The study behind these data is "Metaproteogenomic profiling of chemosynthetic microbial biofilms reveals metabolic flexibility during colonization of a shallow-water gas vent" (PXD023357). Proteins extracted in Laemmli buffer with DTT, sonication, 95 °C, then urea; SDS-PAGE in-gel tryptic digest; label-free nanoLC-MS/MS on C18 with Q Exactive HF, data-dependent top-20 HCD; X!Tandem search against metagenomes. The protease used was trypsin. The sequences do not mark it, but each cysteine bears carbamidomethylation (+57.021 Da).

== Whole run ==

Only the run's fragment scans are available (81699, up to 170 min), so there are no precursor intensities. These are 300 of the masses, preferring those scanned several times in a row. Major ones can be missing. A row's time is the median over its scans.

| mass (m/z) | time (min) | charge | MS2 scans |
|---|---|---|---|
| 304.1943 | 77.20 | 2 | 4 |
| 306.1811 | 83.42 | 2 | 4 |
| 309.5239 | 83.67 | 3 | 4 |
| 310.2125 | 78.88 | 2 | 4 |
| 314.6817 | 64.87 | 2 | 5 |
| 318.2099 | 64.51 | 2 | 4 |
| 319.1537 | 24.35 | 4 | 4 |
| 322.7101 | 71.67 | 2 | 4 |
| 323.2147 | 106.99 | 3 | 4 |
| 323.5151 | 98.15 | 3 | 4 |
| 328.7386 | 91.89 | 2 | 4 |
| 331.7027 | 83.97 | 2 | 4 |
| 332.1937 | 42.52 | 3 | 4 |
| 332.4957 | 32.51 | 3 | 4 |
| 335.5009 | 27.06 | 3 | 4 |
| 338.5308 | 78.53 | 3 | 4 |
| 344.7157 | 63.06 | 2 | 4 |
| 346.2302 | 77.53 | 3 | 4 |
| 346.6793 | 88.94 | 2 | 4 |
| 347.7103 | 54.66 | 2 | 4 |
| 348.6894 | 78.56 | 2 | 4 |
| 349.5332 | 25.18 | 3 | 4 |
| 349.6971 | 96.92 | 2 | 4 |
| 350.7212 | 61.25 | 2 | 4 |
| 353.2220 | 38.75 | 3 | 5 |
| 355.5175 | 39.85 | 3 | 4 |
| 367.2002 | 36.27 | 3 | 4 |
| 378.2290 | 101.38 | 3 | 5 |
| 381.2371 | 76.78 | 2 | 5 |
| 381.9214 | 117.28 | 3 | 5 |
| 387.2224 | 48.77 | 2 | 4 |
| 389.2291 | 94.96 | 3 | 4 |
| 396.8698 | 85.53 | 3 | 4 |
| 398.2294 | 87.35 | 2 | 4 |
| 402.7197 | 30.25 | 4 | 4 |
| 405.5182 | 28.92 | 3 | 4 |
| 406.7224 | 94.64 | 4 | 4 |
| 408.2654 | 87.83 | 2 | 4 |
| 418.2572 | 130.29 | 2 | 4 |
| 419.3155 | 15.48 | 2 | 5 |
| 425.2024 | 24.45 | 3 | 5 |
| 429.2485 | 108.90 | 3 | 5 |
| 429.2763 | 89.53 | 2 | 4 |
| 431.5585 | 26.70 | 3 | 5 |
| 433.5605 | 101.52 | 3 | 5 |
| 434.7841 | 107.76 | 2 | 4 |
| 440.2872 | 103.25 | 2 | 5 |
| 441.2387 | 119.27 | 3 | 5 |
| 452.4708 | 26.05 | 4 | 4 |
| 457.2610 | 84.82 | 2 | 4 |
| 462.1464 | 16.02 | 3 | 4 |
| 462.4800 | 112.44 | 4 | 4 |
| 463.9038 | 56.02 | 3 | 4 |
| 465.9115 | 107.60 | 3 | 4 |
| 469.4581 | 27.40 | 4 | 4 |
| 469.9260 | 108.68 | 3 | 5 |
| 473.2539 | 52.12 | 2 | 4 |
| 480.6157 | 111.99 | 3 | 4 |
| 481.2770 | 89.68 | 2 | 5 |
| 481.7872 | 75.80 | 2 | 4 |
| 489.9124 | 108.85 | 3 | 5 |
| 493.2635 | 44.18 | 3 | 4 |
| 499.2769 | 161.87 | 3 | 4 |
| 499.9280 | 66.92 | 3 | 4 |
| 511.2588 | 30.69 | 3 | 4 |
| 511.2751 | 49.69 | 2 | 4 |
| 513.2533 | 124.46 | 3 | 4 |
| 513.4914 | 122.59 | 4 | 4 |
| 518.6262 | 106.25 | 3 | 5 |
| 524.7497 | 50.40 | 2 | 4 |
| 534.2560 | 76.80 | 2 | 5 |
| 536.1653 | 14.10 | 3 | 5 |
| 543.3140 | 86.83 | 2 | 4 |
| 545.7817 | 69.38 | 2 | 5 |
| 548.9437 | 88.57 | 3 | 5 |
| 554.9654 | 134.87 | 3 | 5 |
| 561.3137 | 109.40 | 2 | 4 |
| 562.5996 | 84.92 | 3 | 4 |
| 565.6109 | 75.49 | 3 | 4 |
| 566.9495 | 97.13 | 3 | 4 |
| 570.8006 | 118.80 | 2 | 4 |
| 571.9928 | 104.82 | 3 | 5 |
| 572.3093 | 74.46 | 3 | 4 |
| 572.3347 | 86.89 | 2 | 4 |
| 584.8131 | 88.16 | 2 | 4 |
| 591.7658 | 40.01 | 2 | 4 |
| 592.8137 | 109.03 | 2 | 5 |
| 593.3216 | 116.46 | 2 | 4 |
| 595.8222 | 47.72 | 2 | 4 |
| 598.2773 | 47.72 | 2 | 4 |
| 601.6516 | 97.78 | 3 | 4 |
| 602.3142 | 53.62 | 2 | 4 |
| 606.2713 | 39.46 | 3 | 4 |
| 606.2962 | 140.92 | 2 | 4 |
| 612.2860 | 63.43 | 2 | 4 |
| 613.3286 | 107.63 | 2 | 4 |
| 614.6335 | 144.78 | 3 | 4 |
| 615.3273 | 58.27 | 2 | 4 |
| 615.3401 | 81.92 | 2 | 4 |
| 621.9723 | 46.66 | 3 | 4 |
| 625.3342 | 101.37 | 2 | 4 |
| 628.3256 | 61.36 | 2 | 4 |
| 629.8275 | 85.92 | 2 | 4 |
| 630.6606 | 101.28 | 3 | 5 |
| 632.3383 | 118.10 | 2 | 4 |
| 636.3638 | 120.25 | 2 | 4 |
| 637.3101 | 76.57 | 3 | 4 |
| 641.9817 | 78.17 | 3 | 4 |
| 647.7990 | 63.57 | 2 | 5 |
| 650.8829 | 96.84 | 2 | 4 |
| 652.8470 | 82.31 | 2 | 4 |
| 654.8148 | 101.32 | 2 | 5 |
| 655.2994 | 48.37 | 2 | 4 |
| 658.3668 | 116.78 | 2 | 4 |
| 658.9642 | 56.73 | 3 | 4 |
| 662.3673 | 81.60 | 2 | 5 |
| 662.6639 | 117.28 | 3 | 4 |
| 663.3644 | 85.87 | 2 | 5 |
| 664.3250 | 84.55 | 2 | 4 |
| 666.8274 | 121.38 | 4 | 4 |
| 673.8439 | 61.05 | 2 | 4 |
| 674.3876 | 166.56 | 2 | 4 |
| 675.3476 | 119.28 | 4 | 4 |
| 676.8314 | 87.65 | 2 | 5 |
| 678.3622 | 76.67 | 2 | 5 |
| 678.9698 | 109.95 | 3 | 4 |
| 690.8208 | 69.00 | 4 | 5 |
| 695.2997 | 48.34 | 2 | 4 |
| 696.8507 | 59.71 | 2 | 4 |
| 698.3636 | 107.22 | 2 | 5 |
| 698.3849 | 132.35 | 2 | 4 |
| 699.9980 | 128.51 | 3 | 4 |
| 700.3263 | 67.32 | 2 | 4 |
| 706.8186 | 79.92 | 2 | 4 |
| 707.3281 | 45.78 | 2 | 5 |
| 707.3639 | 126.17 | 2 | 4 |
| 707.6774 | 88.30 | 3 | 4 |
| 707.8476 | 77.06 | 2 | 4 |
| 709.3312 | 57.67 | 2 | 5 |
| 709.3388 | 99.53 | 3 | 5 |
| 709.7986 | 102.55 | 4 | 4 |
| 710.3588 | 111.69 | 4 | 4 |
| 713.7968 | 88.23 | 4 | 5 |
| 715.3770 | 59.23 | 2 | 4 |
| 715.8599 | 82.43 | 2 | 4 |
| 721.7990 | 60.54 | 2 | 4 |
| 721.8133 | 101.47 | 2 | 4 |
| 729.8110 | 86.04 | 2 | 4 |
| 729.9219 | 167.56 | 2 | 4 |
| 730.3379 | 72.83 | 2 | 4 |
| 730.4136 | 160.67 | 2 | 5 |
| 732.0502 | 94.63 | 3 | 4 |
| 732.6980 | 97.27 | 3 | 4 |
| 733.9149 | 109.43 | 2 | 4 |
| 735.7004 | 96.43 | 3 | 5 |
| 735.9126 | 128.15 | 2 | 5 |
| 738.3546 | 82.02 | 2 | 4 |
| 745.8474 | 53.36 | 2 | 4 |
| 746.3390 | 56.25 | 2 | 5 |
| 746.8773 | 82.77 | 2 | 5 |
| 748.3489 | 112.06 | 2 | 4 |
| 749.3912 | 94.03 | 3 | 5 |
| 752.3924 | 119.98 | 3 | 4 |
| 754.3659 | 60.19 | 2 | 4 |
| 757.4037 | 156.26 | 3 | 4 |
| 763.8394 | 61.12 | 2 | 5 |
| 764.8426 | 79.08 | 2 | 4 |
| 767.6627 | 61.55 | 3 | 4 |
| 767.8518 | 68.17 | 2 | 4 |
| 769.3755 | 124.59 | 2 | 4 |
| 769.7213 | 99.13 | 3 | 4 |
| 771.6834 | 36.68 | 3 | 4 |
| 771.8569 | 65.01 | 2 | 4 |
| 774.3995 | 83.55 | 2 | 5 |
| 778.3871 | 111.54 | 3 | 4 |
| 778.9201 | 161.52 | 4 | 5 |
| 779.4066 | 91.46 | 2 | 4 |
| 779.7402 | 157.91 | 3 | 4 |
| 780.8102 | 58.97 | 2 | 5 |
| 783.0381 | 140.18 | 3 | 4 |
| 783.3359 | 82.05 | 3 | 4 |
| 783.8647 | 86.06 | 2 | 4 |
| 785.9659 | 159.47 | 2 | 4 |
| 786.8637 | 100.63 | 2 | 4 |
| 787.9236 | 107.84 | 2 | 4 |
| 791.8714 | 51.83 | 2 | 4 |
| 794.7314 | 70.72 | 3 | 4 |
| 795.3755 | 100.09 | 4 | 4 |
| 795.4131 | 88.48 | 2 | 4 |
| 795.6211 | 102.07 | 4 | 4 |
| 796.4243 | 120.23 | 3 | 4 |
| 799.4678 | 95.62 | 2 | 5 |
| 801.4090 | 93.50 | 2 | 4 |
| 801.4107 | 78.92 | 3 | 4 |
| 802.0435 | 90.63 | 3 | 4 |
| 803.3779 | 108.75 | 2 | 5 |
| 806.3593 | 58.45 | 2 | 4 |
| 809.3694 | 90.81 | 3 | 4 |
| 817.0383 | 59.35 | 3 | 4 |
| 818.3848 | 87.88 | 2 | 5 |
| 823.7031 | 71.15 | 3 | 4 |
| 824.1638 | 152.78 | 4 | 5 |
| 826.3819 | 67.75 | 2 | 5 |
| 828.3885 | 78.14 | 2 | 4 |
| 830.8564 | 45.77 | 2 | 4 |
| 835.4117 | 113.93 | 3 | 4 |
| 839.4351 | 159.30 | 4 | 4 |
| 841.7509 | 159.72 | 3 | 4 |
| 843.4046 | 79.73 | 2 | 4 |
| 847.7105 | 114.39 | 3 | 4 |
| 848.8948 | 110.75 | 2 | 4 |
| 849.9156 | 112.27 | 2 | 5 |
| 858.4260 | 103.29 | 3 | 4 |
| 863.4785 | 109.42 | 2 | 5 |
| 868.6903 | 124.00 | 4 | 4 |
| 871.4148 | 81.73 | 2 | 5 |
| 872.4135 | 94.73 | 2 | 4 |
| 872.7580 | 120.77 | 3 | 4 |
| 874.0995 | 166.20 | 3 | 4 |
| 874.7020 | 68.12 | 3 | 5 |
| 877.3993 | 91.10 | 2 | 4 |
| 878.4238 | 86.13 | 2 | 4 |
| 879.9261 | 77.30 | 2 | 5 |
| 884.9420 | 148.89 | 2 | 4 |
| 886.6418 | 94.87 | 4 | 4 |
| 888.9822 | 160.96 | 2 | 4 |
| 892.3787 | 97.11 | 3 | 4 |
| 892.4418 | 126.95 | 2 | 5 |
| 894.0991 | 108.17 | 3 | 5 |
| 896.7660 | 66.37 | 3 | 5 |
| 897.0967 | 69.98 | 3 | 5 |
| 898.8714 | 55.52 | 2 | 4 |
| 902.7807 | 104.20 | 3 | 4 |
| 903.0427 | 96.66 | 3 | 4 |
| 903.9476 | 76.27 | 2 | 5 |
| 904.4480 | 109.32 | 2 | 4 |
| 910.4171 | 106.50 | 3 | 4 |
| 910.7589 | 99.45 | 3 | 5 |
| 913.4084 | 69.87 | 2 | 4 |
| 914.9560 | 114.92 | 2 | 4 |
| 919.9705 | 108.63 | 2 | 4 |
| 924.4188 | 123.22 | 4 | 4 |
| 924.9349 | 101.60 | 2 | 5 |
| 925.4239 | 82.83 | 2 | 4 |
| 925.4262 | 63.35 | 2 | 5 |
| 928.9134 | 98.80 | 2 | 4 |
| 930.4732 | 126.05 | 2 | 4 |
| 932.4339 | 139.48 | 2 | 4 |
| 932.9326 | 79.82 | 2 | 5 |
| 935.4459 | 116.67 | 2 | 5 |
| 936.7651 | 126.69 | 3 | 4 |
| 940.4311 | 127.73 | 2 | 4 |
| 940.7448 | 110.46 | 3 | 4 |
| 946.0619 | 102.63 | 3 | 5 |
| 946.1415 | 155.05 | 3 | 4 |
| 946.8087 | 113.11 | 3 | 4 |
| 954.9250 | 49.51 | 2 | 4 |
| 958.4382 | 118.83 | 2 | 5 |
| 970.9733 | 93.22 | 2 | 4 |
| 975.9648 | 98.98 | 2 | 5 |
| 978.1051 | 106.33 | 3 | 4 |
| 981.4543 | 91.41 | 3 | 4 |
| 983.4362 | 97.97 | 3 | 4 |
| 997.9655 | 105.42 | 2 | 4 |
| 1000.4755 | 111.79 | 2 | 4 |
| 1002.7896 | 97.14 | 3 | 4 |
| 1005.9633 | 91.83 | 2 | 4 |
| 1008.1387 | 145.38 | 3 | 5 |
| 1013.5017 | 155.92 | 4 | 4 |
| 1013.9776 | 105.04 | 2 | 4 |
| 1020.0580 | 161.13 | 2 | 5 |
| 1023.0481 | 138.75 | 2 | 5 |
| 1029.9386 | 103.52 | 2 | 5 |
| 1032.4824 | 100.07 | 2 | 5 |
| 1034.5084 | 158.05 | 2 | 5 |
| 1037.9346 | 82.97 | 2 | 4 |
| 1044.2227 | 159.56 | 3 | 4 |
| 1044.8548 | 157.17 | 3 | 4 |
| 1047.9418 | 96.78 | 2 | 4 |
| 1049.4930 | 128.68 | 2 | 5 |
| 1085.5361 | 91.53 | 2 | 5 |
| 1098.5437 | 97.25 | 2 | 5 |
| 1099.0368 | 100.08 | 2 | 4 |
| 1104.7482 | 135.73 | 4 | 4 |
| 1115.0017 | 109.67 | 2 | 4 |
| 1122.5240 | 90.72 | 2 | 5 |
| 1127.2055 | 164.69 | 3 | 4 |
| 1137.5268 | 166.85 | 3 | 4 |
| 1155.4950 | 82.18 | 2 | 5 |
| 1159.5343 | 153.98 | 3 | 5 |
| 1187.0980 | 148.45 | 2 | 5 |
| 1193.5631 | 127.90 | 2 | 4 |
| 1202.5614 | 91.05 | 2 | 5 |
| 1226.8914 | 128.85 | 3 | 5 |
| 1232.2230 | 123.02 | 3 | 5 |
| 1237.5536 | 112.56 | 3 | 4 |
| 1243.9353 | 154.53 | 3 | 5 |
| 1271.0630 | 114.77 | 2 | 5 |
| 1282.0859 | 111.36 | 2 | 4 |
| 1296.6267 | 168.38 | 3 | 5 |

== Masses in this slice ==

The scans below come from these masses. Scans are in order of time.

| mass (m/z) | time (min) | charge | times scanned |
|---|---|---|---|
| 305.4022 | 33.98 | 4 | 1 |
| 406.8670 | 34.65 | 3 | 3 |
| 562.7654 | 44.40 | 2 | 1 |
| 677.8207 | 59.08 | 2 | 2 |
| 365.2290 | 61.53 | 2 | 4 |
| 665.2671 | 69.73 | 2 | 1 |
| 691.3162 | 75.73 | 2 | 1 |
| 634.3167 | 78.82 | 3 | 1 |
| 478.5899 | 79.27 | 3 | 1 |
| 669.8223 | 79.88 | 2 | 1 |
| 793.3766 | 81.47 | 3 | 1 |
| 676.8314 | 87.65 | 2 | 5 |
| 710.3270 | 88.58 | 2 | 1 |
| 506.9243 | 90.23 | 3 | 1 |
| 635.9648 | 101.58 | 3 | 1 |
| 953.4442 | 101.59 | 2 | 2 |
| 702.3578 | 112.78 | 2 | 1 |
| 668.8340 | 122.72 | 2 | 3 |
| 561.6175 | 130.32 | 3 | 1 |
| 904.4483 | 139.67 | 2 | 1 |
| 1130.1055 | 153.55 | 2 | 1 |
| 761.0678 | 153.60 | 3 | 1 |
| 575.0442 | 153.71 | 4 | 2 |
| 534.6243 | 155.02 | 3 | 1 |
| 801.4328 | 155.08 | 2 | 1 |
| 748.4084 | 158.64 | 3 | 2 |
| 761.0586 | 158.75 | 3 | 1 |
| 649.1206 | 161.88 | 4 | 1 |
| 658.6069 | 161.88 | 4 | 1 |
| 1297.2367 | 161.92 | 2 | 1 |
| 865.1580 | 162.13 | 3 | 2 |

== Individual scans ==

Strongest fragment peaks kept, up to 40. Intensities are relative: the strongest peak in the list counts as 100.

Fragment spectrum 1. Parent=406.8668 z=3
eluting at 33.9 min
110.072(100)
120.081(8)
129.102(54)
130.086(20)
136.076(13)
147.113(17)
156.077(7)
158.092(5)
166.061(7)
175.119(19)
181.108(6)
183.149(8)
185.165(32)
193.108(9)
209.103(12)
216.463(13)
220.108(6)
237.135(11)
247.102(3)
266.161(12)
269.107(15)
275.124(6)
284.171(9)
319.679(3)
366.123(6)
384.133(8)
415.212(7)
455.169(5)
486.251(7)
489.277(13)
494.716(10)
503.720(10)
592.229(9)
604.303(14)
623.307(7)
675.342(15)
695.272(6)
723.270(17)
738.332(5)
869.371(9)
Peptide call: LVHMDHAMHK
Est. probability: 0.99
Ion assignments: 147.11 -> y1 +K, 284.17 -> y2 +H, 415.21 -> y3 +M, 486.25 -> y4 +A, 623.31 -> y5 +H, 738.33 -> y6 +D, 869.37 -> y7 +M, 503.72 -> y8++ +H, 129.10 -> y1-H2O, 130.09 -> y1-NH3, 266.16 -> y2-H2O, 494.72 -> y8-H2O++, 185.17 -> a2, 181.11 -> int. HA-CO, 209.10 -> int. HA, 237.14 -> int. VH, 269.11 -> int. HM, 384.13 -> int. HMD, 455.17 -> int. MDHA, 110.07 -> H immonium

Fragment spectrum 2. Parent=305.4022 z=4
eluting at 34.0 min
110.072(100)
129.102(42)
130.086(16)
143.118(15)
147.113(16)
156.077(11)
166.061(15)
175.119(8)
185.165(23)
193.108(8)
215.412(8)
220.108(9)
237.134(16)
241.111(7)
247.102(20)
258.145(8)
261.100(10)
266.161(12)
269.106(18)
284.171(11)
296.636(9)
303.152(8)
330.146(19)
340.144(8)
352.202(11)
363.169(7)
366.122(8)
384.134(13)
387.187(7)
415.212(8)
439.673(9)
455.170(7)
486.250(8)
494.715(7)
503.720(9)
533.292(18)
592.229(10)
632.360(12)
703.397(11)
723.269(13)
Same neutral mass as scan 1, at another charge and at about the same time. The peaks in common include that scan's y1, y2, y3, y4 and y8++.
Peptide call: LVHMDHAMHK
Est. probability: 0.99
Ion assignments: 147.11 -> y1 +K, 284.17 -> y2 +H, 415.21 -> y3 +M, 486.25 -> y4 +A, 503.72 -> y8++, 129.10 -> y1-H2O, 130.09 -> y1-NH3, 266.16 -> y2-H2O, 494.72 -> y8-H2O++, 185.17 -> a2, 340.14 -> int. HAM, 384.13 -> int. HMD, 455.17 -> int. MDHA, 110.07 -> H immonium

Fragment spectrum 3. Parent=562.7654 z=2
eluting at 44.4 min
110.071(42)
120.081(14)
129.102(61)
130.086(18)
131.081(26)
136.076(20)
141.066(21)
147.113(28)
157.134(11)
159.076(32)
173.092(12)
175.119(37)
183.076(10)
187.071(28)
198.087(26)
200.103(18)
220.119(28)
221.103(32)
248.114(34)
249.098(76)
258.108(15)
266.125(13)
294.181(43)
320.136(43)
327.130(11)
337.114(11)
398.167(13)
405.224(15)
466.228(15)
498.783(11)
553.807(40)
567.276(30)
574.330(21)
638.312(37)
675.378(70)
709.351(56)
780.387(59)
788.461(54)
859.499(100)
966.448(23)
Peptide call: GTGEAAATGDFK
Est. probability: 0.99
Ion assignments: 147.11 -> y1 +K, 294.18 -> y2 +F, 466.23 -> y4 +GD, 567.28 -> y5 +T, 638.31 -> y6 +A, 709.35 -> y7 +A, 780.39 -> y8 +A, 966.45 -> y10 +GE, 159.08 -> b2 +GT, 129.10 -> y1-H2O, 130.09 -> y1-NH3, 141.07 -> b2-H2O, 198.09 -> b3-H2O, 327.13 -> b4-H2O, 398.17 -> b5-H2O, 131.08 -> a2, 258.11 -> int. GEA, 120.08 -> F immonium

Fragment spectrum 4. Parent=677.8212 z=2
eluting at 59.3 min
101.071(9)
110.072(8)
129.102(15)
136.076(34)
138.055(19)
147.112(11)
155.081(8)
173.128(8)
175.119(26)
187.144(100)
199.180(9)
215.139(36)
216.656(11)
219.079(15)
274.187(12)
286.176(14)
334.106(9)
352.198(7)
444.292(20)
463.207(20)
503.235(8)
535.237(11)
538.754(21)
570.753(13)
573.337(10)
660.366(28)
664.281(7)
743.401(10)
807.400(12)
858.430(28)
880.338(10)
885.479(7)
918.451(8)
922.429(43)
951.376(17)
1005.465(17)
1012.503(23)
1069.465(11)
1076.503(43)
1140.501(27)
Peptide call: TIAM(+15.99)DM(+15.99)SEGLVR
Est. probability: 0.99
Ion assignments: 175.12 -> y1 +R, 274.19 -> y2 +V, 444.29 -> y4 +GL, 573.34 -> y5 +E, 660.37 -> y6 +S, 807.40 -> y7 +M(+15.99), 922.43 -> y8 +D, 1069.47 -> y9 +M(+15.99), 535.24 -> y9++, 1140.50 -> y10 +A, 570.75 -> y10++, 215.14 -> b2 +TI, 286.18 -> b3 +A, 743.40 -> y7-CH4SO, 858.43 -> y8-CH4SO, 1005.47 -> y9-CH4SO, 503.24 -> y9-CH4SO++, 1076.50 -> y10-CH4SO, 538.75 -> y10-CH4SO++, 187.14 -> a2, 219.08 -> int. AM(+15.99), 334.11 -> int. AM(+15.99)D

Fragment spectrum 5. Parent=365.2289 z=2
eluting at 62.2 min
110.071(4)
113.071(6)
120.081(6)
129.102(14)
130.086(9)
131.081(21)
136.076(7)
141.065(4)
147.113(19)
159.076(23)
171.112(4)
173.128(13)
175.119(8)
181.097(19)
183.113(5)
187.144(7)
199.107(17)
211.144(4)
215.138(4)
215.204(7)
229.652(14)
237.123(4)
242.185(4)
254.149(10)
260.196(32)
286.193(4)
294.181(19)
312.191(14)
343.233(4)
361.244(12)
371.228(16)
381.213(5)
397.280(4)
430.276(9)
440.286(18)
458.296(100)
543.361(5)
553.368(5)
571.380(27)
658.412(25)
Peptide call: ASLPTIK
Est. probability: 0.95
Ion assignments: 147.11 -> y1 +K, 260.20 -> y2 +I, 361.24 -> y3 +T, 458.30 -> y4 +P, 229.65 -> y4++, 571.38 -> y5 +L, 286.19 -> y5++, 658.41 -> y6 +S, 159.08 -> b2 +AS, 129.10 -> y1-H2O, 130.09 -> y1-NH3, 242.19 -> y2-H2O, 343.23 -> y3-H2O, 440.29 -> y4-H2O, 553.37 -> y5-H2O, 141.07 -> b2-H2O, 254.15 -> b3-H2O, 131.08 -> a2, 171.11 -> int. PT-CO, 181.10 -> int. PT-H2O, 187.14 -> int. TI-CO, 199.11 -> int. PT, 211.14 -> int. LP, 215.14 -> int. TI, 294.18 -> int. LPT-H2O, 312.19 -> int. LPT

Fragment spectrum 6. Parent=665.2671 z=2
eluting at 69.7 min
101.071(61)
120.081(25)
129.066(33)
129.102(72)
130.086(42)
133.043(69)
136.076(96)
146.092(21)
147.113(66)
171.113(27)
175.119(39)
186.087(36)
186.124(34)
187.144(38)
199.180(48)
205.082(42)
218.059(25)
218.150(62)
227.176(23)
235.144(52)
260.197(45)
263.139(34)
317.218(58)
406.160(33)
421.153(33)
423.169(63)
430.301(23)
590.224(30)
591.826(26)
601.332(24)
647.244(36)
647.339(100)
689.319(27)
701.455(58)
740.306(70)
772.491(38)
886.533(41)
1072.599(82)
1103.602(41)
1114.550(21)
Peptide call: YVCPYGPAGCAD
Est. probability: 0.85
Ion assignments: 205.08 -> y2 +AD, 590.22 -> y6, 647.24 -> y7 +G, 263.14 -> b2 +YV, 423.17 -> b3 +C, 740.31 -> b6 +PYG, 235.14 -> a2, 421.15 -> int. CPY, 133.04 -> C(cam) immonium, 136.08 -> Y immonium

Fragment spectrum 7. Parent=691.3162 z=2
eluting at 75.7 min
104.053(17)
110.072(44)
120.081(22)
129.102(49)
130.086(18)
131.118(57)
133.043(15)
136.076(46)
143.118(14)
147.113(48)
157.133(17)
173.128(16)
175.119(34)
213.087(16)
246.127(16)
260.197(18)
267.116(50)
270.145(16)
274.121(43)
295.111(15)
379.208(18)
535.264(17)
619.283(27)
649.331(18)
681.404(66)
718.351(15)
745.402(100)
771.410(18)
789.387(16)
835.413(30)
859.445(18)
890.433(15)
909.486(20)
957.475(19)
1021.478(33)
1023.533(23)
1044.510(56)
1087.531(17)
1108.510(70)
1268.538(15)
Peptide call: ICSGEWM(+15.99)NQLK
Est. probability: 0.99
Ion assignments: 147.11 -> y1 +K, 260.20 -> y2 +L, 649.33 -> y5 +M(+15.99)NQ, 835.41 -> y6 +W, 1021.48 -> y8 +GE, 1108.51 -> y9 +S, 1268.54 -> y10 +C, 274.12 -> b2 +IC, 129.10 -> y1-H2O, 130.09 -> y1-NH3, 771.41 -> y6-CH4SO, 957.48 -> y8-CH4SO, 1044.51 -> y9-CH4SO, 246.13 -> a2, 104.05 -> M immonium, 133.04 -> C(cam) immonium

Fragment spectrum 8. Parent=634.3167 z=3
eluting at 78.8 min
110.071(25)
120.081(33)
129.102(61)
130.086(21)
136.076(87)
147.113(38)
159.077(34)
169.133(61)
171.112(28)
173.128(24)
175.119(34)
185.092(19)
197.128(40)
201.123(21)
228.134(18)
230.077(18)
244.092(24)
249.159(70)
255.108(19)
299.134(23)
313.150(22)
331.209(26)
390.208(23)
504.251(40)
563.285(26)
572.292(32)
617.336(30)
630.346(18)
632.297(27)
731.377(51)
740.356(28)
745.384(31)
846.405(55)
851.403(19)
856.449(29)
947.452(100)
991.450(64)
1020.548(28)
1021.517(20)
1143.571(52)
Peptide call: SATAAGEGLPVTN(+0.98)NINTGGR
Est. probability: 0.90
Ion assignments: 175.12 -> y1 +R, 390.21 -> y4 +TGG, 504.25 -> y5 +N, 617.34 -> y6 +I, 731.38 -> y7 +N, 846.41 -> y8 +N(+0.98), 947.45 -> y9 +T, 1143.57 -> y11 +PV, 572.29 -> y11++, 159.08 -> b2 +SA, 563.29 -> y11-H2O++, 313.15 -> b4-H2O, 740.36 -> b9-H2O, 244.09 -> int. GEG

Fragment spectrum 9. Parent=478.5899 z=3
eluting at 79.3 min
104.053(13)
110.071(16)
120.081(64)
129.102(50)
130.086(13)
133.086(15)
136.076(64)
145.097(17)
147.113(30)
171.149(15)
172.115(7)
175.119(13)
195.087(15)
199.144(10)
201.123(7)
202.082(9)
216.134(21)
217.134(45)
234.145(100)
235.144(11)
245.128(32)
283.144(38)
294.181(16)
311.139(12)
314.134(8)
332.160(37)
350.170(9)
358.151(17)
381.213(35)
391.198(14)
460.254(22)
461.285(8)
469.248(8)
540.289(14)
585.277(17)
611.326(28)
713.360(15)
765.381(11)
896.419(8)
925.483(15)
Peptide call: FYVVSNIAAHNAK
Est. probability: 0.99
Ion assignments: 147.11 -> y1 +K, 469.25 -> y4 +HNA, 540.29 -> y5 +A, 611.33 -> y6 +A, 925.48 -> y9 +SNI, 311.14 -> b2 +FY, 129.10 -> y1-H2O, 130.09 -> y1-NH3, 201.12 -> y2-NH3, 283.14 -> a2, 110.07 -> H immonium, 120.08 -> F immonium, 136.08 -> Y immonium

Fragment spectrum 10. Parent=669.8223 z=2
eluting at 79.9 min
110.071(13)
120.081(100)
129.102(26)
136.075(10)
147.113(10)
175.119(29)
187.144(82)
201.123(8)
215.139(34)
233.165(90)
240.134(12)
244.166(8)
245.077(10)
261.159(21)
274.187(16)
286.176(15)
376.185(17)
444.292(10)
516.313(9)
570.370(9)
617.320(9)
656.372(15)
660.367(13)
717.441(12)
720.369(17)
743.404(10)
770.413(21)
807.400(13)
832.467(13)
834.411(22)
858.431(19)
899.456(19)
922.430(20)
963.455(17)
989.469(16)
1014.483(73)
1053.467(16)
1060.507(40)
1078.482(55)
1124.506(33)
Compared with scan 4, this peptide measures about 16.00 Da lighter. Shared peaks include scan 4's b2, b3, y1, y2, y4, y6, y7 and y8. Shifted by that mass: that scan's y9 to 1053.47, y10 to 1124.51.
Peptide call: TIAMDM(+15.99)SEGLVR
Est. probability: 0.99
Ion assignments: 175.12 -> y1 +R, 274.19 -> y2 +V, 444.29 -> y4 +GL, 660.37 -> y6 +SE, 807.40 -> y7 +M(+15.99), 922.43 -> y8 +D, 1053.47 -> y9 +M, 1124.51 -> y10 +A, 215.14 -> b2 +TI, 286.18 -> b3 +A, 743.40 -> y7-CH4SO, 858.43 -> y8-CH4SO, 989.47 -> y9-CH4SO, 1060.51 -> y10-CH4SO, 187.14 -> a2

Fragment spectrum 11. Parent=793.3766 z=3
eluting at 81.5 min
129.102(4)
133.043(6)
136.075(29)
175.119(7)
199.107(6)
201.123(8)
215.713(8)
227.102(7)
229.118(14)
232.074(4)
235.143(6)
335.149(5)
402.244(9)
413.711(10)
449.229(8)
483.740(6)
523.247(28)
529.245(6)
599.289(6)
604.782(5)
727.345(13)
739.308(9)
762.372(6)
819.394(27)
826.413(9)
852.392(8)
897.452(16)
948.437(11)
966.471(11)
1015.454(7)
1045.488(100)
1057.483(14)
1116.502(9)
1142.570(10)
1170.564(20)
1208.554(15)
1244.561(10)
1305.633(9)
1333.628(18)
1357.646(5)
Peptide call: not identified

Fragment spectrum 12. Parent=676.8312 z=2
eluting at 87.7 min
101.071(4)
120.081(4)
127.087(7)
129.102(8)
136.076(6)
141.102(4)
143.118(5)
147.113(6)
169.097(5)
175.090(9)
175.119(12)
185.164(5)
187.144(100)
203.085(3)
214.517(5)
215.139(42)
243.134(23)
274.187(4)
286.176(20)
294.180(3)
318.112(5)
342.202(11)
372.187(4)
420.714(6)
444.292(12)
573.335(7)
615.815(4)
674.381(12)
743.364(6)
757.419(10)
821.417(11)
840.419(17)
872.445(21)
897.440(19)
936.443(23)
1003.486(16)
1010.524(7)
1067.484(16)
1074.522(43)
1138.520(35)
Compared with scan 4, this peptide measures about 1.98 Da lighter. The peaks in common include scan 4's b2, b3, y1, y2 and y4. Moved by the same mass: scan 4's y9 to 1067.48, y10 to 1138.52.
Peptide call: TIAMDM(+15.99)SE(+14.02)GLVR
Est. probability: 0.65
Ion assignments: 175.12 -> y1 +R, 274.19 -> y2 +V, 444.29 -> y4 +GL, 674.38 -> y6 +SE(+14.02), 821.42 -> y7 +M(+15.99), 936.44 -> y8 +D, 1067.48 -> y9 +M, 1138.52 -> y10 +A, 215.14 -> b2 +TI, 286.18 -> b3 +A, 757.42 -> y7-CH4SO, 872.45 -> y8-CH4SO, 1003.49 -> y9-CH4SO, 1074.52 -> y10-CH4SO, 187.14 -> a2, 175.09 -> int. AM-CO, 203.09 -> int. AM, 318.11 -> int. AMD

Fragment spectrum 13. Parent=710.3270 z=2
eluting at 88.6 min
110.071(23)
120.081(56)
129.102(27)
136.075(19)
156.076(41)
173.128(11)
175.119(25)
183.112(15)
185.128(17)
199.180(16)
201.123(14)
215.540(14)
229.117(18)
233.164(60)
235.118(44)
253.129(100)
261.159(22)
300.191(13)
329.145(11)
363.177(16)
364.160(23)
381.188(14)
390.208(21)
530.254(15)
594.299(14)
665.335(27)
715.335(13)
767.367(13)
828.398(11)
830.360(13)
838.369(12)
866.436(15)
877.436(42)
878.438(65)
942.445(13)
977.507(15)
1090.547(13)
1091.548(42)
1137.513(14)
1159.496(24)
Peptide call: LFGCNYANVQPH
Est. probability: 0.99
Ion assignments: 156.08 -> y1 +H, 253.13 -> y2 +P, 381.19 -> y3 +Q, 594.30 -> y5 +NV, 665.34 -> y6 +A, 828.40 -> y7 +Y, 942.45 -> y8 +N, 1159.50 -> y10 +GC, 261.16 -> b2 +LF, 235.12 -> y2-H2O, 363.18 -> y3-H2O, 364.16 -> y3-NH3, 233.16 -> a2, 110.07 -> H immonium, 120.08 -> F immonium, 136.08 -> Y immonium

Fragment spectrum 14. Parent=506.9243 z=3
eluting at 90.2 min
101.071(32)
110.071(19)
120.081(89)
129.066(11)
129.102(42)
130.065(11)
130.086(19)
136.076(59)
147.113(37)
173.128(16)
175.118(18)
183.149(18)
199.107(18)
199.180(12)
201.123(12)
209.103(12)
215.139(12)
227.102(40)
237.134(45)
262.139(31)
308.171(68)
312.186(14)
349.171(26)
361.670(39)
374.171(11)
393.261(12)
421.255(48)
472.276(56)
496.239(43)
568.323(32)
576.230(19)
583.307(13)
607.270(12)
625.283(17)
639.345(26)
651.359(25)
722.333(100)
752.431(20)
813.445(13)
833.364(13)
Peptide call: VHAIFTQPEFSDK
Est. probability: 0.99
Ion assignments: 147.11 -> y1 +K, 262.14 -> y2 +D, 349.17 -> y3 +S, 496.24 -> y4 +F, 625.28 -> y5 +E, 722.33 -> y6 +P, 361.67 -> y6++, 237.13 -> b2 +VH, 308.17 -> b3 +A, 421.26 -> b4 +I, 568.32 -> b5 +F, 129.10 -> y1-H2O, 130.09 -> y1-NH3, 607.27 -> y5-H2O, 833.36 -> y7-NH3, 651.36 -> b6-H2O, 393.26 -> a4, 199.11 -> int. PE-CO, 209.10 -> int. HA, 227.10 -> int. PE, 374.17 -> int. PEF, 576.23 -> int. PEFSD, 101.07 -> Q immonium, 110.07 -> H immonium, 120.08 -> F immonium

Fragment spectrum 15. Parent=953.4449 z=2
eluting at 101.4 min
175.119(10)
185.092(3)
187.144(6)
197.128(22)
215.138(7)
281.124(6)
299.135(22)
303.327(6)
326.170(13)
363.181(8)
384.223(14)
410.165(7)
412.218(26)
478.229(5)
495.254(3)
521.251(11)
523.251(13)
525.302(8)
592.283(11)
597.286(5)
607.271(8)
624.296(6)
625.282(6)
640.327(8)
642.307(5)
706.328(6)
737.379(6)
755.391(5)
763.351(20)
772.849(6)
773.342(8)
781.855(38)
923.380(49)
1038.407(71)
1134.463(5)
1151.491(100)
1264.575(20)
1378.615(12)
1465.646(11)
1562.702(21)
Peptide call: LTEPSNILDCGNAGTGMR
Est. probability: 0.99
Ion assignments: 175.12 -> y1 +R, 363.18 -> y3 +GM, 521.25 -> y5 +GT, 592.28 -> y6 +A, 706.33 -> y7 +N, 763.35 -> y8 +G, 923.38 -> y9 +C, 1038.41 -> y10 +D, 1151.49 -> y11 +L, 1264.58 -> y12 +I, 1378.62 -> y13 +N, 1465.65 -> y14 +S, 1562.70 -> y15 +P, 781.86 -> y15++, 215.14 -> b2 +LT, 642.31 -> b6, 755.39 -> b7 +I, 1134.46 -> y11-NH3, 772.85 -> y15-H2O++, 773.34 -> y15-NH3++, 197.13 -> b2-H2O, 326.17 -> b3-H2O, 624.30 -> b6-H2O, 625.28 -> b6-NH3, 737.38 -> b7-H2O, 187.14 -> a2, 185.09 -> int. PS, 281.12 -> int. PSN-H2O, 299.14 -> int. PSN, 412.22 -> int. PSNI, 525.30 -> int. PSNIL, 640.33 -> int. PSNILD

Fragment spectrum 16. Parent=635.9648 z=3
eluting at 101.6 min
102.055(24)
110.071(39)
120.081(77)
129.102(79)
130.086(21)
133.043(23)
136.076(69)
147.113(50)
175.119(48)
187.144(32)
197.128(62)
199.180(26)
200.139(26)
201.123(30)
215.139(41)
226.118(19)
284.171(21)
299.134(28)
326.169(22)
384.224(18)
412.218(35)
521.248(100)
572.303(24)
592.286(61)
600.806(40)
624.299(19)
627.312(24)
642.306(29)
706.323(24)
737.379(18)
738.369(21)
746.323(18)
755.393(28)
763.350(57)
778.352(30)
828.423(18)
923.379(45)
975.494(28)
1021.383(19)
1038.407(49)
The same neutral mass as scan 15, at another charge and at about the same time. Recurring here: scan 15's b7, y1, y5, y6, y7, y8, y9 and y10.
Peptide call: LTEPSNILDCGNAGTGMR
Est. probability: 0.99
Ion assignments: 175.12 -> y1 +R, 521.25 -> y5, 592.29 -> y6 +A, 706.32 -> y7 +N, 763.35 -> y8 +G, 923.38 -> y9 +C, 1038.41 -> y10 +D, 215.14 -> b2 +LT, 642.31 -> b6, 755.39 -> b7 +I, 746.32 -> y8-NH3, 1021.38 -> y10-NH3, 197.13 -> b2-H2O, 326.17 -> b3-H2O, 624.30 -> b6-H2O, 737.38 -> b7-H2O, 738.37 -> b7-NH3, 187.14 -> a2, 299.13 -> int. PSN, 412.22 -> int. PSNI, 102.06 -> E immonium, 133.04 -> C(cam) immonium

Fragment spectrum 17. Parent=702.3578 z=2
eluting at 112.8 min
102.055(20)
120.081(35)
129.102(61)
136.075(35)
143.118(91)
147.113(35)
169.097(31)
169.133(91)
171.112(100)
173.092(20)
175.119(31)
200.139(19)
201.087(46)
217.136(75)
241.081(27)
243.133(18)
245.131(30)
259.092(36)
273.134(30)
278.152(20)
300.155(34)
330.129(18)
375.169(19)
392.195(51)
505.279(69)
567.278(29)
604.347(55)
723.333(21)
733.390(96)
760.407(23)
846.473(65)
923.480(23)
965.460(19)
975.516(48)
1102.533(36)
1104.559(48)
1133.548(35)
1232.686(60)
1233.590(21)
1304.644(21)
Peptide call: VAEEEIEVLNMK
Est. probability: 0.99
Ion assignments: 147.11 -> y1 +K, 278.15 -> y2 +M, 392.20 -> y3 +N, 505.28 -> y4 +L, 604.35 -> y5 +V, 733.39 -> y6 +E, 846.47 -> y7 +I, 975.52 -> y8 +E, 1104.56 -> y9 +E, 1233.59 -> y10 +E, 1304.64 -> y11 +A, 171.11 -> b2 +VA, 300.16 -> b3 +E, 129.10 -> y1-H2O, 375.17 -> y3-NH3, 143.12 -> a2, 173.09 -> int. AE-CO, 201.09 -> int. AE, 241.08 -> int. EE-H2O, 243.13 -> int. EI, 259.09 -> int. EE, 330.13 -> int. AEE, 102.06 -> E immonium

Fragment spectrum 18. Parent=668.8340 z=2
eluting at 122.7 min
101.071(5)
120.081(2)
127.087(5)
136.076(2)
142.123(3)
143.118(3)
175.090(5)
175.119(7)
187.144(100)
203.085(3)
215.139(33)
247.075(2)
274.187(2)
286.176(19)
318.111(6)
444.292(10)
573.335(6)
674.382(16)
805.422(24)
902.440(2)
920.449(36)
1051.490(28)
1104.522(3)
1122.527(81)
Peptide call: TIAMDMSE(+14.02)GLVR
Est. probability: 0.45
Ion assignments: 175.12 -> y1 +R, 274.19 -> y2 +V, 444.29 -> y4 +GL, 674.38 -> y6 +SE(+14.02), 805.42 -> y7 +M, 920.45 -> y8 +D, 1051.49 -> y9 +M, 1122.53 -> y10 +A, 215.14 -> b2 +TI, 286.18 -> b3 +A, 902.44 -> y8-H2O, 1104.52 -> y10-H2O, 187.14 -> a2, 175.09 -> int. AM-CO, 203.09 -> int. AM, 247.08 -> int. MD, 318.11 -> int. AMD

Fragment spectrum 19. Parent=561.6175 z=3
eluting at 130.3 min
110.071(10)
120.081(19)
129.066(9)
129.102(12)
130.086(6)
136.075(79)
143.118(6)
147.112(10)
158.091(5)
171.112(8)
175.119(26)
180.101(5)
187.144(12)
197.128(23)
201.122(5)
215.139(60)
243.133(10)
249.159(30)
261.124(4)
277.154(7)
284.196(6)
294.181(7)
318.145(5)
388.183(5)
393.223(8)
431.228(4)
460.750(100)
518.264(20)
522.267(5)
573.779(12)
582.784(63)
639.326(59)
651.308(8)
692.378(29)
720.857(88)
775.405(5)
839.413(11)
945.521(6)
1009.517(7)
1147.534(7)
Peptide call: EIYIEDLREEFAR
Est. probability: 0.99
Ion assignments: 175.12 -> y1 +R, 393.22 -> y3 +FA, 522.27 -> y4 +E, 651.31 -> y5 +E, 460.75 -> y7++ +LR, 518.26 -> y8++ +D, 582.78 -> y9++ +E, 639.33 -> y10++ +I, 720.86 -> y11++ +Y, 243.13 -> b2 +EI, 158.09 -> y1-NH3, 1147.53 -> y9-NH3, 573.78 -> y9-H2O++, 388.18 -> b3-H2O, 215.14 -> a2, 249.16 -> int. IY-CO, 277.15 -> int. IY, 120.08 -> F immonium, 136.08 -> Y immonium
Likely interfering peptide: IGIM(+15.99)PGMIFK [z=2] - 147.11 -> y1, 171.11 -> b2, 284.20 -> b3, 294.18 -> y2, 431.23 -> b4, 692.38 -> y6, 839.41 -> y7, 1009.52 -> y9

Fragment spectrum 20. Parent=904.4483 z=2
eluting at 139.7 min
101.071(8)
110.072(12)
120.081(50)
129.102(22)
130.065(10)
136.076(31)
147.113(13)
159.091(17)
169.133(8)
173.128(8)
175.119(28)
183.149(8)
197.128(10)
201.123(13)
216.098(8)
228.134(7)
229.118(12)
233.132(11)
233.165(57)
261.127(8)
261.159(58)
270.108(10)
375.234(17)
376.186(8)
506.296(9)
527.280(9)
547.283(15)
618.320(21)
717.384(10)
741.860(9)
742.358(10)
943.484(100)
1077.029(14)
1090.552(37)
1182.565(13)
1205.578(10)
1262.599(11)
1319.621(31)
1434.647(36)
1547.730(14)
Peptide call: IFLDGGDFPEVAGDLSR
Est. probability: 0.99
Ion assignments: 175.12 -> y1 +R, 375.23 -> y3 +LS, 547.28 -> y5 +GD, 618.32 -> y6 +A, 717.38 -> y7 +V, 943.48 -> y9 +PE, 1090.55 -> y10 +F, 1205.58 -> y11 +D, 1262.60 -> y12 +G, 1319.62 -> y13 +G, 1434.65 -> y14 +D, 1547.73 -> y15 +L, 261.16 -> b2 +IF, 233.17 -> a2, 173.13 -> int. LS-CO, 201.12 -> int. LS, 228.13 -> int. VAG, 229.12 -> int. LD, 376.19 -> int. FLD, 120.08 -> F immonium

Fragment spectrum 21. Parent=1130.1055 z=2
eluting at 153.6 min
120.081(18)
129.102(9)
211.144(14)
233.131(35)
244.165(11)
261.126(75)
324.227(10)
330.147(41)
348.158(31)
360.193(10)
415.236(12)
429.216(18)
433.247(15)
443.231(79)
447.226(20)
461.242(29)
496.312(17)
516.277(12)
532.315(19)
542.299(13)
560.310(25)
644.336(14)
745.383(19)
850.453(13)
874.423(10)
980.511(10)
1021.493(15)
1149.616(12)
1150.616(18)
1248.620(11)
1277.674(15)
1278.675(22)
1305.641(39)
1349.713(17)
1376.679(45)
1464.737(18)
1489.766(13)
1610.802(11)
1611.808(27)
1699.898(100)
Peptide call: M(+15.99)LSIVPLLAGGGLFETGAGGSAPK
Est. probability: 0.99
Ion assignments: 244.17 -> y2 +PK, 516.28 -> y6, 644.34 -> y8 +GA, 745.38 -> y9 +T, 874.42 -> y10 +E, 1021.49 -> y11 +F, 1248.62 -> y14 +GGL, 1305.64 -> y15 +G, 1376.68 -> y16 +A, 1489.77 -> y17 +L, 1699.90 -> y19 +PL, 850.45 -> y19++, 261.13 -> b2 +M(+15.99)L, 348.16 -> b3 +S, 461.24 -> b4 +I, 560.31 -> b5 +V, 129.10 -> y1-H2O, 330.15 -> b3-H2O, 443.23 -> b4-H2O, 496.31 -> b5-CH4SO, 542.30 -> b5-H2O, 233.13 -> a2, 433.25 -> a4, 532.32 -> a5, 211.14 -> int. PL, 324.23 -> int. PLL, 447.23 -> int. GLFE, 120.08 -> F immonium

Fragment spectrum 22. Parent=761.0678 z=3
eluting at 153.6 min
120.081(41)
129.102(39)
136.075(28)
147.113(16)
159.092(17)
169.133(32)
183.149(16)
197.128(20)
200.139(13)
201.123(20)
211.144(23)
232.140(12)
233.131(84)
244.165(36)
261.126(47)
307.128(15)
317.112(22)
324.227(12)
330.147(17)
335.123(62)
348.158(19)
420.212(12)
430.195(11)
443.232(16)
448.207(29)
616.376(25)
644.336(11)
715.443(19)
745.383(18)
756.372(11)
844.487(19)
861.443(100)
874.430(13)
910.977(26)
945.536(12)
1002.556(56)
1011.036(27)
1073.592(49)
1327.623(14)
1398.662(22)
Peptide call: M(+15.99)LSIVPLLAGGGLFETGAGGSAPK and a sodium ion in place of a proton (+21.982 Da), position not fixed by the fragments
Est. probability: 0.40
Ion assignments: 147.11 -> y1 +K, 244.17 -> y2 +P, 644.34 -> y8, 745.38 -> y9 +T, 1327.62 -> y15, 1398.66 -> y16 +A, 756.37 -> y17++ +L, 861.44 -> y19++ +PL, 910.98 -> y20++ +V, 1011.04 -> y22++ +SI, 261.13 -> b2 +M(+15.99)L, 348.16 -> b3 +S, 129.10 -> y1-H2O, 197.13 -> b2-CH4SO, 330.15 -> b3-H2O, 443.23 -> b4-H2O, 233.13 -> a2, 183.15 -> int. PL-CO, 201.12 -> int. LS, 211.14 -> int. PL, 324.23 -> int. PLL, 120.08 -> F immonium

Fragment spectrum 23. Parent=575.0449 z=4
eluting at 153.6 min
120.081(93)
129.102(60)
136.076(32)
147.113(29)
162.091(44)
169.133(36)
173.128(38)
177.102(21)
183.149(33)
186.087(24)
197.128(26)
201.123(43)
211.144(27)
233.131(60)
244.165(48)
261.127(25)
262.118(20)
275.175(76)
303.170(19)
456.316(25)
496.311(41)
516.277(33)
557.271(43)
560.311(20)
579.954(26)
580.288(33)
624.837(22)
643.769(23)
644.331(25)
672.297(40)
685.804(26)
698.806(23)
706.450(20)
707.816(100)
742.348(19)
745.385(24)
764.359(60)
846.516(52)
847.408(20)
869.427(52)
Peptide call: M(+15.99)LSIVPLLAGGGLFETGAGGSAPK + a potassium ion in place of a proton (+37.956 Da) (site open)
Est. probability: 0.40
Ion assignments: 147.11 -> y1 +K, 244.17 -> y2 +P, 516.28 -> y6, 644.33 -> y8 +GA, 745.39 -> y9 +T, 672.30 -> y15++, 707.82 -> y16++ +A, 764.36 -> y17++ +L, 869.43 -> y19++ +PL, 261.13 -> b2 +M(+15.99)L, 560.31 -> b5 +SIV, 129.10 -> y1-H2O, 698.81 -> y16-H2O++, 197.13 -> b2-CH4SO, 496.31 -> b5-CH4SO, 706.45 -> b7-CH4SO, 233.13 -> a2, 173.13 -> int. LS-CO, 183.15 -> int. PL-CO, 186.09 -> int. AGG, 201.12 -> int. LS, 211.14 -> int. PL, 120.08 -> F immonium

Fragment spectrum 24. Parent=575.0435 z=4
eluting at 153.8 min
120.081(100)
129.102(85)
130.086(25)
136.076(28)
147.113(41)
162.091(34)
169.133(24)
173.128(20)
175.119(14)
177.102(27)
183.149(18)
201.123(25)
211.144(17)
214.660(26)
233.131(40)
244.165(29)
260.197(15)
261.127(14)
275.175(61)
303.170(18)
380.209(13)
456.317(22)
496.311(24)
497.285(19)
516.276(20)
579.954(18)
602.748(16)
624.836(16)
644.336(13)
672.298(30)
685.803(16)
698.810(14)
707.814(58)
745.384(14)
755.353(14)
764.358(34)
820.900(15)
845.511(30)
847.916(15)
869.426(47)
Peptide call: M(+15.99)LSIVPLLAGGGLFETGAGGSAPK and a calcium ion in place of two protons (+37.947 Da), position not fixed by the fragments
Est. probability: 0.40
Ion assignments: 147.11 -> y1 +K, 244.17 -> y2 +P, 516.28 -> y6, 644.34 -> y8 +GA, 745.38 -> y9 +T, 672.30 -> y15++, 707.81 -> y16++ +A, 764.36 -> y17++ +L, 820.90 -> y18++ +L, 869.43 -> y19++ +P, 261.13 -> b2 +M(+15.99)L, 129.10 -> y1-H2O, 130.09 -> y1-NH3, 698.81 -> y16-H2O++, 755.35 -> y17-H2O++, 496.31 -> b5-CH4SO, 233.13 -> a2, 173.13 -> int. LS-CO, 183.15 -> int. PL-CO, 201.12 -> int. LS, 211.14 -> int. PL, 120.08 -> F immonium

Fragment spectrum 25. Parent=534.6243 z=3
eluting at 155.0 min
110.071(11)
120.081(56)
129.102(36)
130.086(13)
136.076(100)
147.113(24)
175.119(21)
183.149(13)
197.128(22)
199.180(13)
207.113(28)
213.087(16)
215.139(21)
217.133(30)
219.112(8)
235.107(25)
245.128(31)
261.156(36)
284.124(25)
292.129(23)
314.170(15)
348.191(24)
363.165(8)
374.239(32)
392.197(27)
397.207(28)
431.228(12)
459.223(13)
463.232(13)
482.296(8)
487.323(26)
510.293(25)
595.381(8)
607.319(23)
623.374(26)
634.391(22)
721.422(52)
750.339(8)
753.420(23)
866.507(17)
Peptide call: ELAYQYLSFLLNK
Est. probability: 0.99
Ion assignments: 147.11 -> y1 +K, 261.16 -> y2 +N, 374.24 -> y3 +L, 487.32 -> y4 +L, 634.39 -> y5 +F, 721.42 -> y6 +S, 314.17 -> b3 +ELA, 129.10 -> y1-H2O, 130.09 -> y1-NH3, 459.22 -> b4-H2O, 750.34 -> b6-H2O, 215.14 -> a2, 207.11 -> int. AY-CO, 235.11 -> int. AY, 292.13 -> int. YQ, 348.19 -> int. LAY, 363.17 -> int. AYQ, 120.08 -> F immonium, 136.08 -> Y immonium

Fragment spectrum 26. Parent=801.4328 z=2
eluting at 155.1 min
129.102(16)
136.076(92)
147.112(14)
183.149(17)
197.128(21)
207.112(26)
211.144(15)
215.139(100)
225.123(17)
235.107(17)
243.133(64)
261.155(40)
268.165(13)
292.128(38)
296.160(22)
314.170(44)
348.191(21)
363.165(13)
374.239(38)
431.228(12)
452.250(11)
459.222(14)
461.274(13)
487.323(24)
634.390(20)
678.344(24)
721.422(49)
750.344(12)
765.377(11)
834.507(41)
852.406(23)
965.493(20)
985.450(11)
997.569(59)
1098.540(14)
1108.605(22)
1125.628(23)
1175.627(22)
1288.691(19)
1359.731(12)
Same neutral mass as scan 25, in a different charge state and at about the same time. Shared peaks include that scan's b3, y1, y2, y3, y4, y5 and y6.
Peptide call: ELAYQYLSFLLNK
Est. probability: 0.99
Ion assignments: 147.11 -> y1 +K, 261.16 -> y2 +N, 374.24 -> y3 +L, 487.32 -> y4 +L, 634.39 -> y5 +F, 721.42 -> y6 +S, 834.51 -> y7 +L, 997.57 -> y8 +Y, 1125.63 -> y9 +Q, 1288.69 -> y10 +Y, 1359.73 -> y11 +A, 243.13 -> b2 +EL, 314.17 -> b3 +A, 129.10 -> y1-H2O, 1108.61 -> y9-NH3, 225.12 -> b2-H2O, 296.16 -> b3-H2O, 459.22 -> b4-H2O, 750.34 -> b6-H2O, 215.14 -> a2, 207.11 -> int. AY-CO, 235.11 -> int. AY, 292.13 -> int. YQ, 348.19 -> int. LAY, 363.17 -> int. AYQ, 461.27 -> int. LSFL, 136.08 -> Y immonium

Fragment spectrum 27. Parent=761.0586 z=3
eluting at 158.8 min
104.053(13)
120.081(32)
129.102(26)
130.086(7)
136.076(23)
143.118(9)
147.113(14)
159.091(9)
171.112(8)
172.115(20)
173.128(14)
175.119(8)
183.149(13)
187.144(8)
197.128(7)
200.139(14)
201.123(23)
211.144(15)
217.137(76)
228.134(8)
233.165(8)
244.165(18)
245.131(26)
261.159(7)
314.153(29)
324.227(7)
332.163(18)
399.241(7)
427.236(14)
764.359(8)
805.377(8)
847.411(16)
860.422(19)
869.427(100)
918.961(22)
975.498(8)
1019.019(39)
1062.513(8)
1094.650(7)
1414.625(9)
Peptide call: MLSIVPLLAGGGLFETGAGGSAPK with a calcium ion in place of two protons (+37.947 Da); the site is not settled
Est. probability: 0.40
Ion assignments: 147.11 -> y1 +K, 244.17 -> y2 +P, 1414.63 -> y16, 764.36 -> y17++ +L, 869.43 -> y19++ +PL, 918.96 -> y20++ +V, 975.50 -> y21++ +I, 1019.02 -> y22++ +S, 245.13 -> b2 +ML, 332.16 -> b3 +S, 129.10 -> y1-H2O, 130.09 -> y1-NH3, 860.42 -> y19-H2O++, 314.15 -> b3-H2O, 427.24 -> b4-H2O, 217.14 -> a2, 143.12 -> int. GL-CO, 171.11 -> int. GL, 173.13 -> int. LS-CO, 183.15 -> int. PL-CO, 197.13 -> int. VP, 201.12 -> int. LS, 211.14 -> int. PL, 228.13 -> int. GGL, 233.17 -> int. LF-CO, 261.16 -> int. LF, 324.23 -> int. PLL, 104.05 -> M immonium, 120.08 -> F immonium

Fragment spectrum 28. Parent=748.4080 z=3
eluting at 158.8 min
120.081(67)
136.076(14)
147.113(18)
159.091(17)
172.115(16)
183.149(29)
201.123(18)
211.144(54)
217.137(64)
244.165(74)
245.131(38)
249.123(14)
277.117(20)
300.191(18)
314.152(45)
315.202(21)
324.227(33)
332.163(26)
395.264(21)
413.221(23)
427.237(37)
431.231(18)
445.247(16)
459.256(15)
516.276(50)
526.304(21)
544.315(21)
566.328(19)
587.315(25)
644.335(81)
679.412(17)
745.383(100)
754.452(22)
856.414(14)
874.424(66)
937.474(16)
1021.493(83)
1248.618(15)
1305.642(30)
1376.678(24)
Compared with scan 21, the neutral mass is about 15.99 Da lighter. Recurring here: that scan's y6, y8, y9, y10, y11, y14, y15 and y16. Shifted by that mass: scan 21's b2 to 245.13, b3 to 332.16, b4 to 445.25, b5 to 544.32.
Peptide call: MLSIVPLLAGGGLFETGAGGSAPK
Est. probability: 0.99
Ion assignments: 147.11 -> y1 +K, 244.17 -> y2 +P, 315.20 -> y3 +A, 459.26 -> y5 +GS, 516.28 -> y6 +G, 587.32 -> y7 +A, 644.34 -> y8 +G, 745.38 -> y9 +T, 874.42 -> y10 +E, 1021.49 -> y11 +F, 1248.62 -> y14 +GGL, 1305.64 -> y15 +G, 1376.68 -> y16 +A, 245.13 -> b2 +ML, 332.16 -> b3 +S, 445.25 -> b4 +I, 544.32 -> b5 +V, 754.45 -> b7 +PL, 856.41 -> y10-H2O, 314.15 -> b3-H2O, 427.24 -> b4-H2O, 526.30 -> b5-H2O, 217.14 -> a2, 183.15 -> int. PL-CO, 201.12 -> int. LS, 211.14 -> int. PL, 249.12 -> int. FE-CO, 277.12 -> int. FE, 300.19 -> int. SIV, 324.23 -> int. PLL, 395.26 -> int. PLLA, 120.08 -> F immonium

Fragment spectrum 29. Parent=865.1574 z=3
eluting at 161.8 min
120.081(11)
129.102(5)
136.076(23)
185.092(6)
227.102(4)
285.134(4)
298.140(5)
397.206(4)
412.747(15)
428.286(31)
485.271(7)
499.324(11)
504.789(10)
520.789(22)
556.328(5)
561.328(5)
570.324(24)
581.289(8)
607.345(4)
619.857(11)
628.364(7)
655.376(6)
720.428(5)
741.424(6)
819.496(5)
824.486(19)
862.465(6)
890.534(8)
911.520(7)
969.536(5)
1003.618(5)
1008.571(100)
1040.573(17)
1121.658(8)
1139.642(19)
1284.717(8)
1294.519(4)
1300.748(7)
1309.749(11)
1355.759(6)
Peptide call: NKGVQTLLDAVVAYLPSPVEAPAIK
Est. probability: 0.99
Ion assignments: 428.29 -> y4, 499.32 -> y5 +A, 628.36 -> y6 +E, 824.49 -> y8 +PV, 412.75 -> y8++, 911.52 -> y9 +S, 1008.57 -> y10 +P, 504.79 -> y10++, 1121.66 -> y11 +L, 561.33 -> y11++, 1284.72 -> y12 +Y, 1355.76 -> y13 +A, 741.42 -> b7, 969.54 -> b9 +LD, 485.27 -> b9++, 1040.57 -> b10 +A, 520.79 -> b10++, 1139.64 -> b11 +V, 570.32 -> b11++, 619.86 -> b12++ +V, 1309.75 -> b13 +A, 655.38 -> b13++, 129.10 -> y1-H2O, 185.09 -> int. PS, 298.14 -> int. EAP, 397.21 -> int. PVEA, 581.29 -> int. PSPVEA, 136.08 -> Y immonium

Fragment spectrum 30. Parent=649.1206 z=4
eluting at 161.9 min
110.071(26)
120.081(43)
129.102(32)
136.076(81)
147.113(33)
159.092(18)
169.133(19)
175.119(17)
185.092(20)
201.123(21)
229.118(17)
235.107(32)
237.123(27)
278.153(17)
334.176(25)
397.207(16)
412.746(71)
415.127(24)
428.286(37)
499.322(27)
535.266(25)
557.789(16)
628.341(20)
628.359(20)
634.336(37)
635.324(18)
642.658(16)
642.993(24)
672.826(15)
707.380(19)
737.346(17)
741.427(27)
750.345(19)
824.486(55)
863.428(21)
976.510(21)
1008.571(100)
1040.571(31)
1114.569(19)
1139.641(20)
Same neutral mass as scan 29, at another charge and at about the same time. Shared peaks include scan 29's b7, b10, b11, y4, y5, y8, y8++ and y10.
Peptide call: NKGVQTLLDAVVAYLPSPVEAPAIK
Est. probability: 0.90
Ion assignments: 147.11 -> y1 +K, 428.29 -> y4 +PAI, 499.32 -> y5 +A, 824.49 -> y8 +PVE, 412.75 -> y8++, 1008.57 -> y10 +PS, 628.34 -> b6, 741.43 -> b7 +L, 1040.57 -> b10 +LDA, 1139.64 -> b11 +V, 129.10 -> y1-H2O, 185.09 -> int. PS, 201.12 -> int. LD-CO, 229.12 -> int. LD, 235.11 -> int. AY, 334.18 -> int. VAY, 397.21 -> int. PVEA, 136.08 -> Y immonium

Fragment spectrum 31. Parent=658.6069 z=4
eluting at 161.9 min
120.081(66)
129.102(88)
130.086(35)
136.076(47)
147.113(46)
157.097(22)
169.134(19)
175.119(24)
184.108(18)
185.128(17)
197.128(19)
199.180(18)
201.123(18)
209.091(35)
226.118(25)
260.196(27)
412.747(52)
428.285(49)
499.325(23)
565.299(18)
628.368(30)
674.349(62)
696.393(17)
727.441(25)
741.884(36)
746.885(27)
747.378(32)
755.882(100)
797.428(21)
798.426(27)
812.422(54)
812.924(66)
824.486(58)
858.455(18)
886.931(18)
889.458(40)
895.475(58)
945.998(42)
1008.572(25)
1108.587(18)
Relative to scan 30, the neutral mass is about 37.95 Da heavier. Shared peaks include that scan's y1, y4, y5, y8, y8++ and y10.
Peptide call: NKGVQTLLDAVVAYLPSPVEAPAIK with a calcium ion in place of two protons (+37.947 Da) (unlocalised)
Est. probability: 0.90
Ion assignments: 147.11 -> y1 +K, 260.20 -> y2 +I, 428.29 -> y4 +PA, 499.33 -> y5 +A, 628.37 -> y6 +E, 727.44 -> y7 +V, 824.49 -> y8 +P, 412.75 -> y8++, 1008.57 -> y10 +PS, 889.46 -> y17++, 946.00 -> y18++ +L, 674.35 -> b13++, 755.88 -> b14++ +Y, 812.42 -> b15++ +L, 129.10 -> y1-H2O, 130.09 -> y1-NH3, 1108.59 -> y21-NH3++, 226.12 -> b2-NH3, 157.10 -> int. GV, 169.13 -> int. PV-CO, 185.13 -> int. AI, 197.13 -> int. PV, 565.30 -> int. PVEAPA, 136.08 -> Y immonium, 812.92 -> b15++ isotope

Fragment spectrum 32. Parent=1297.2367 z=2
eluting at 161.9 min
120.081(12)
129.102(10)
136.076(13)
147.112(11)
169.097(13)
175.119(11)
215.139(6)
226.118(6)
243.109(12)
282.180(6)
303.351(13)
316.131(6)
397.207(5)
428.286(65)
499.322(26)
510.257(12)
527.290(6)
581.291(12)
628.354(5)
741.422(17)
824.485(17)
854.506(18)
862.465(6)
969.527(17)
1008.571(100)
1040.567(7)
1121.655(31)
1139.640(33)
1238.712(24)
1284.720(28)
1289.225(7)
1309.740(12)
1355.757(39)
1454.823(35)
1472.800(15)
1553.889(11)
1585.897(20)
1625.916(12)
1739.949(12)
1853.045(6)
Same neutral mass as scan 30, at another charge and at about the same time. The peaks in common include that scan's b7, b10, b11, y1, y4, y5, y8 and y10.
Peptide call: NKGVQTLLDAVVAYLPSPVEAPAIK
Est. probability: 0.99
Ion assignments: 147.11 -> y1 +K, 428.29 -> y4 +PAI, 499.32 -> y5 +A, 824.49 -> y8 +PVE, 1008.57 -> y10 +PS, 1121.66 -> y11 +L, 1284.72 -> y12 +Y, 1355.76 -> y13 +A, 1454.82 -> y14 +V, 1553.89 -> y15 +V, 1739.95 -> y17 +DA, 1853.05 -> y18 +L, 527.29 -> b5, 741.42 -> b7 +TL, 854.51 -> b8 +L, 969.53 -> b9 +D, 1040.57 -> b10 +A, 1139.64 -> b11 +V, 1238.71 -> b12 +V, 1309.74 -> b13 +A, 1472.80 -> b14 +Y, 1585.90 -> b15 +L, 129.10 -> y1-H2O, 226.12 -> b2-NH3, 169.10 -> int. AP, 215.14 -> int. TL, 282.18 -> int. PAI, 397.21 -> int. PVEA, 510.26 -> int. PSPVE, 581.29 -> int. PSPVEA, 136.08 -> Y immonium

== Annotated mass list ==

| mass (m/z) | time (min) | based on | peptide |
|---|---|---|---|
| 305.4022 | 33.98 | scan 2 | LVHMDHAMHK |
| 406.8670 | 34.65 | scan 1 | LVHMDHAMHK |
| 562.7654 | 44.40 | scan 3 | GTGEAAATGDFK |
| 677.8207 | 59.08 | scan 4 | TIAM(+15.99)DM(+15.99)SEGLVR |
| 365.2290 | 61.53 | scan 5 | ASLPTIK |
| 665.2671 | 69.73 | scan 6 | YVCPYGPAGCAD |
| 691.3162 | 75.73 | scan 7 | ICSGEWM(+15.99)NQLK |
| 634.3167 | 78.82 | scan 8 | SATAAGEGLPVTN(+0.98)NINTGGR |
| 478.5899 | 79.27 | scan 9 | FYVVSNIAAHNAK |
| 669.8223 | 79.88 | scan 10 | TIAMDM(+15.99)SEGLVR |
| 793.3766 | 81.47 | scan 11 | unlabelled |
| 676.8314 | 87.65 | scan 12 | TIAMDM(+15.99)SE(+14.02)GLVR (uncertain) |
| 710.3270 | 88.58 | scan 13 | LFGCNYANVQPH |
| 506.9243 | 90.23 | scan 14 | VHAIFTQPEFSDK |
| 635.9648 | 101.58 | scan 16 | LTEPSNILDCGNAGTGMR |
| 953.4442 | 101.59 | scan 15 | LTEPSNILDCGNAGTGMR |
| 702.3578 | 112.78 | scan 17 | VAEEEIEVLNMK |
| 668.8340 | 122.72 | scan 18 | TIAMDMSE(+14.02)GLVR (only a guess) |
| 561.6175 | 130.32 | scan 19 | EIYIEDLREEFAR |
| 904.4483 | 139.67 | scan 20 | IFLDGGDFPEVAGDLSR |
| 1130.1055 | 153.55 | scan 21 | M(+15.99)LSIVPLLAGGGLFETGAGGSAPK |
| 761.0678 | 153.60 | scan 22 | M(+15.99)LSIVPLLAGGGLFETGAGGSAPK, carrying a sodium ion in place of a proton (+21.982 Da) at an undetermined site (only a guess) |
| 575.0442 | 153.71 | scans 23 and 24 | M(+15.99)LSIVPLLAGGGLFETGAGGSAPK with a potassium ion in place of a proton (+37.956 Da) (unlocalised) (only a guess) |
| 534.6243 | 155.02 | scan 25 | ELAYQYLSFLLNK |
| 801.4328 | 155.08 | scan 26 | ELAYQYLSFLLNK |
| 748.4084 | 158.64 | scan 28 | MLSIVPLLAGGGLFETGAGGSAPK |
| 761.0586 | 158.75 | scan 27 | MLSIVPLLAGGGLFETGAGGSAPK with a calcium ion in place of two protons (+37.947 Da); the site is not settled (only a guess) |
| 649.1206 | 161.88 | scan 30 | NKGVQTLLDAVVAYLPSPVEAPAIK |
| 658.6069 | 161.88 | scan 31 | NKGVQTLLDAVVAYLPSPVEAPAIK + a calcium ion in place of two protons (+37.947 Da) (site open) |
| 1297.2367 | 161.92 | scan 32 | NKGVQTLLDAVVAYLPSPVEAPAIK |
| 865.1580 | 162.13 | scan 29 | NKGVQTLLDAVVAYLPSPVEAPAIK |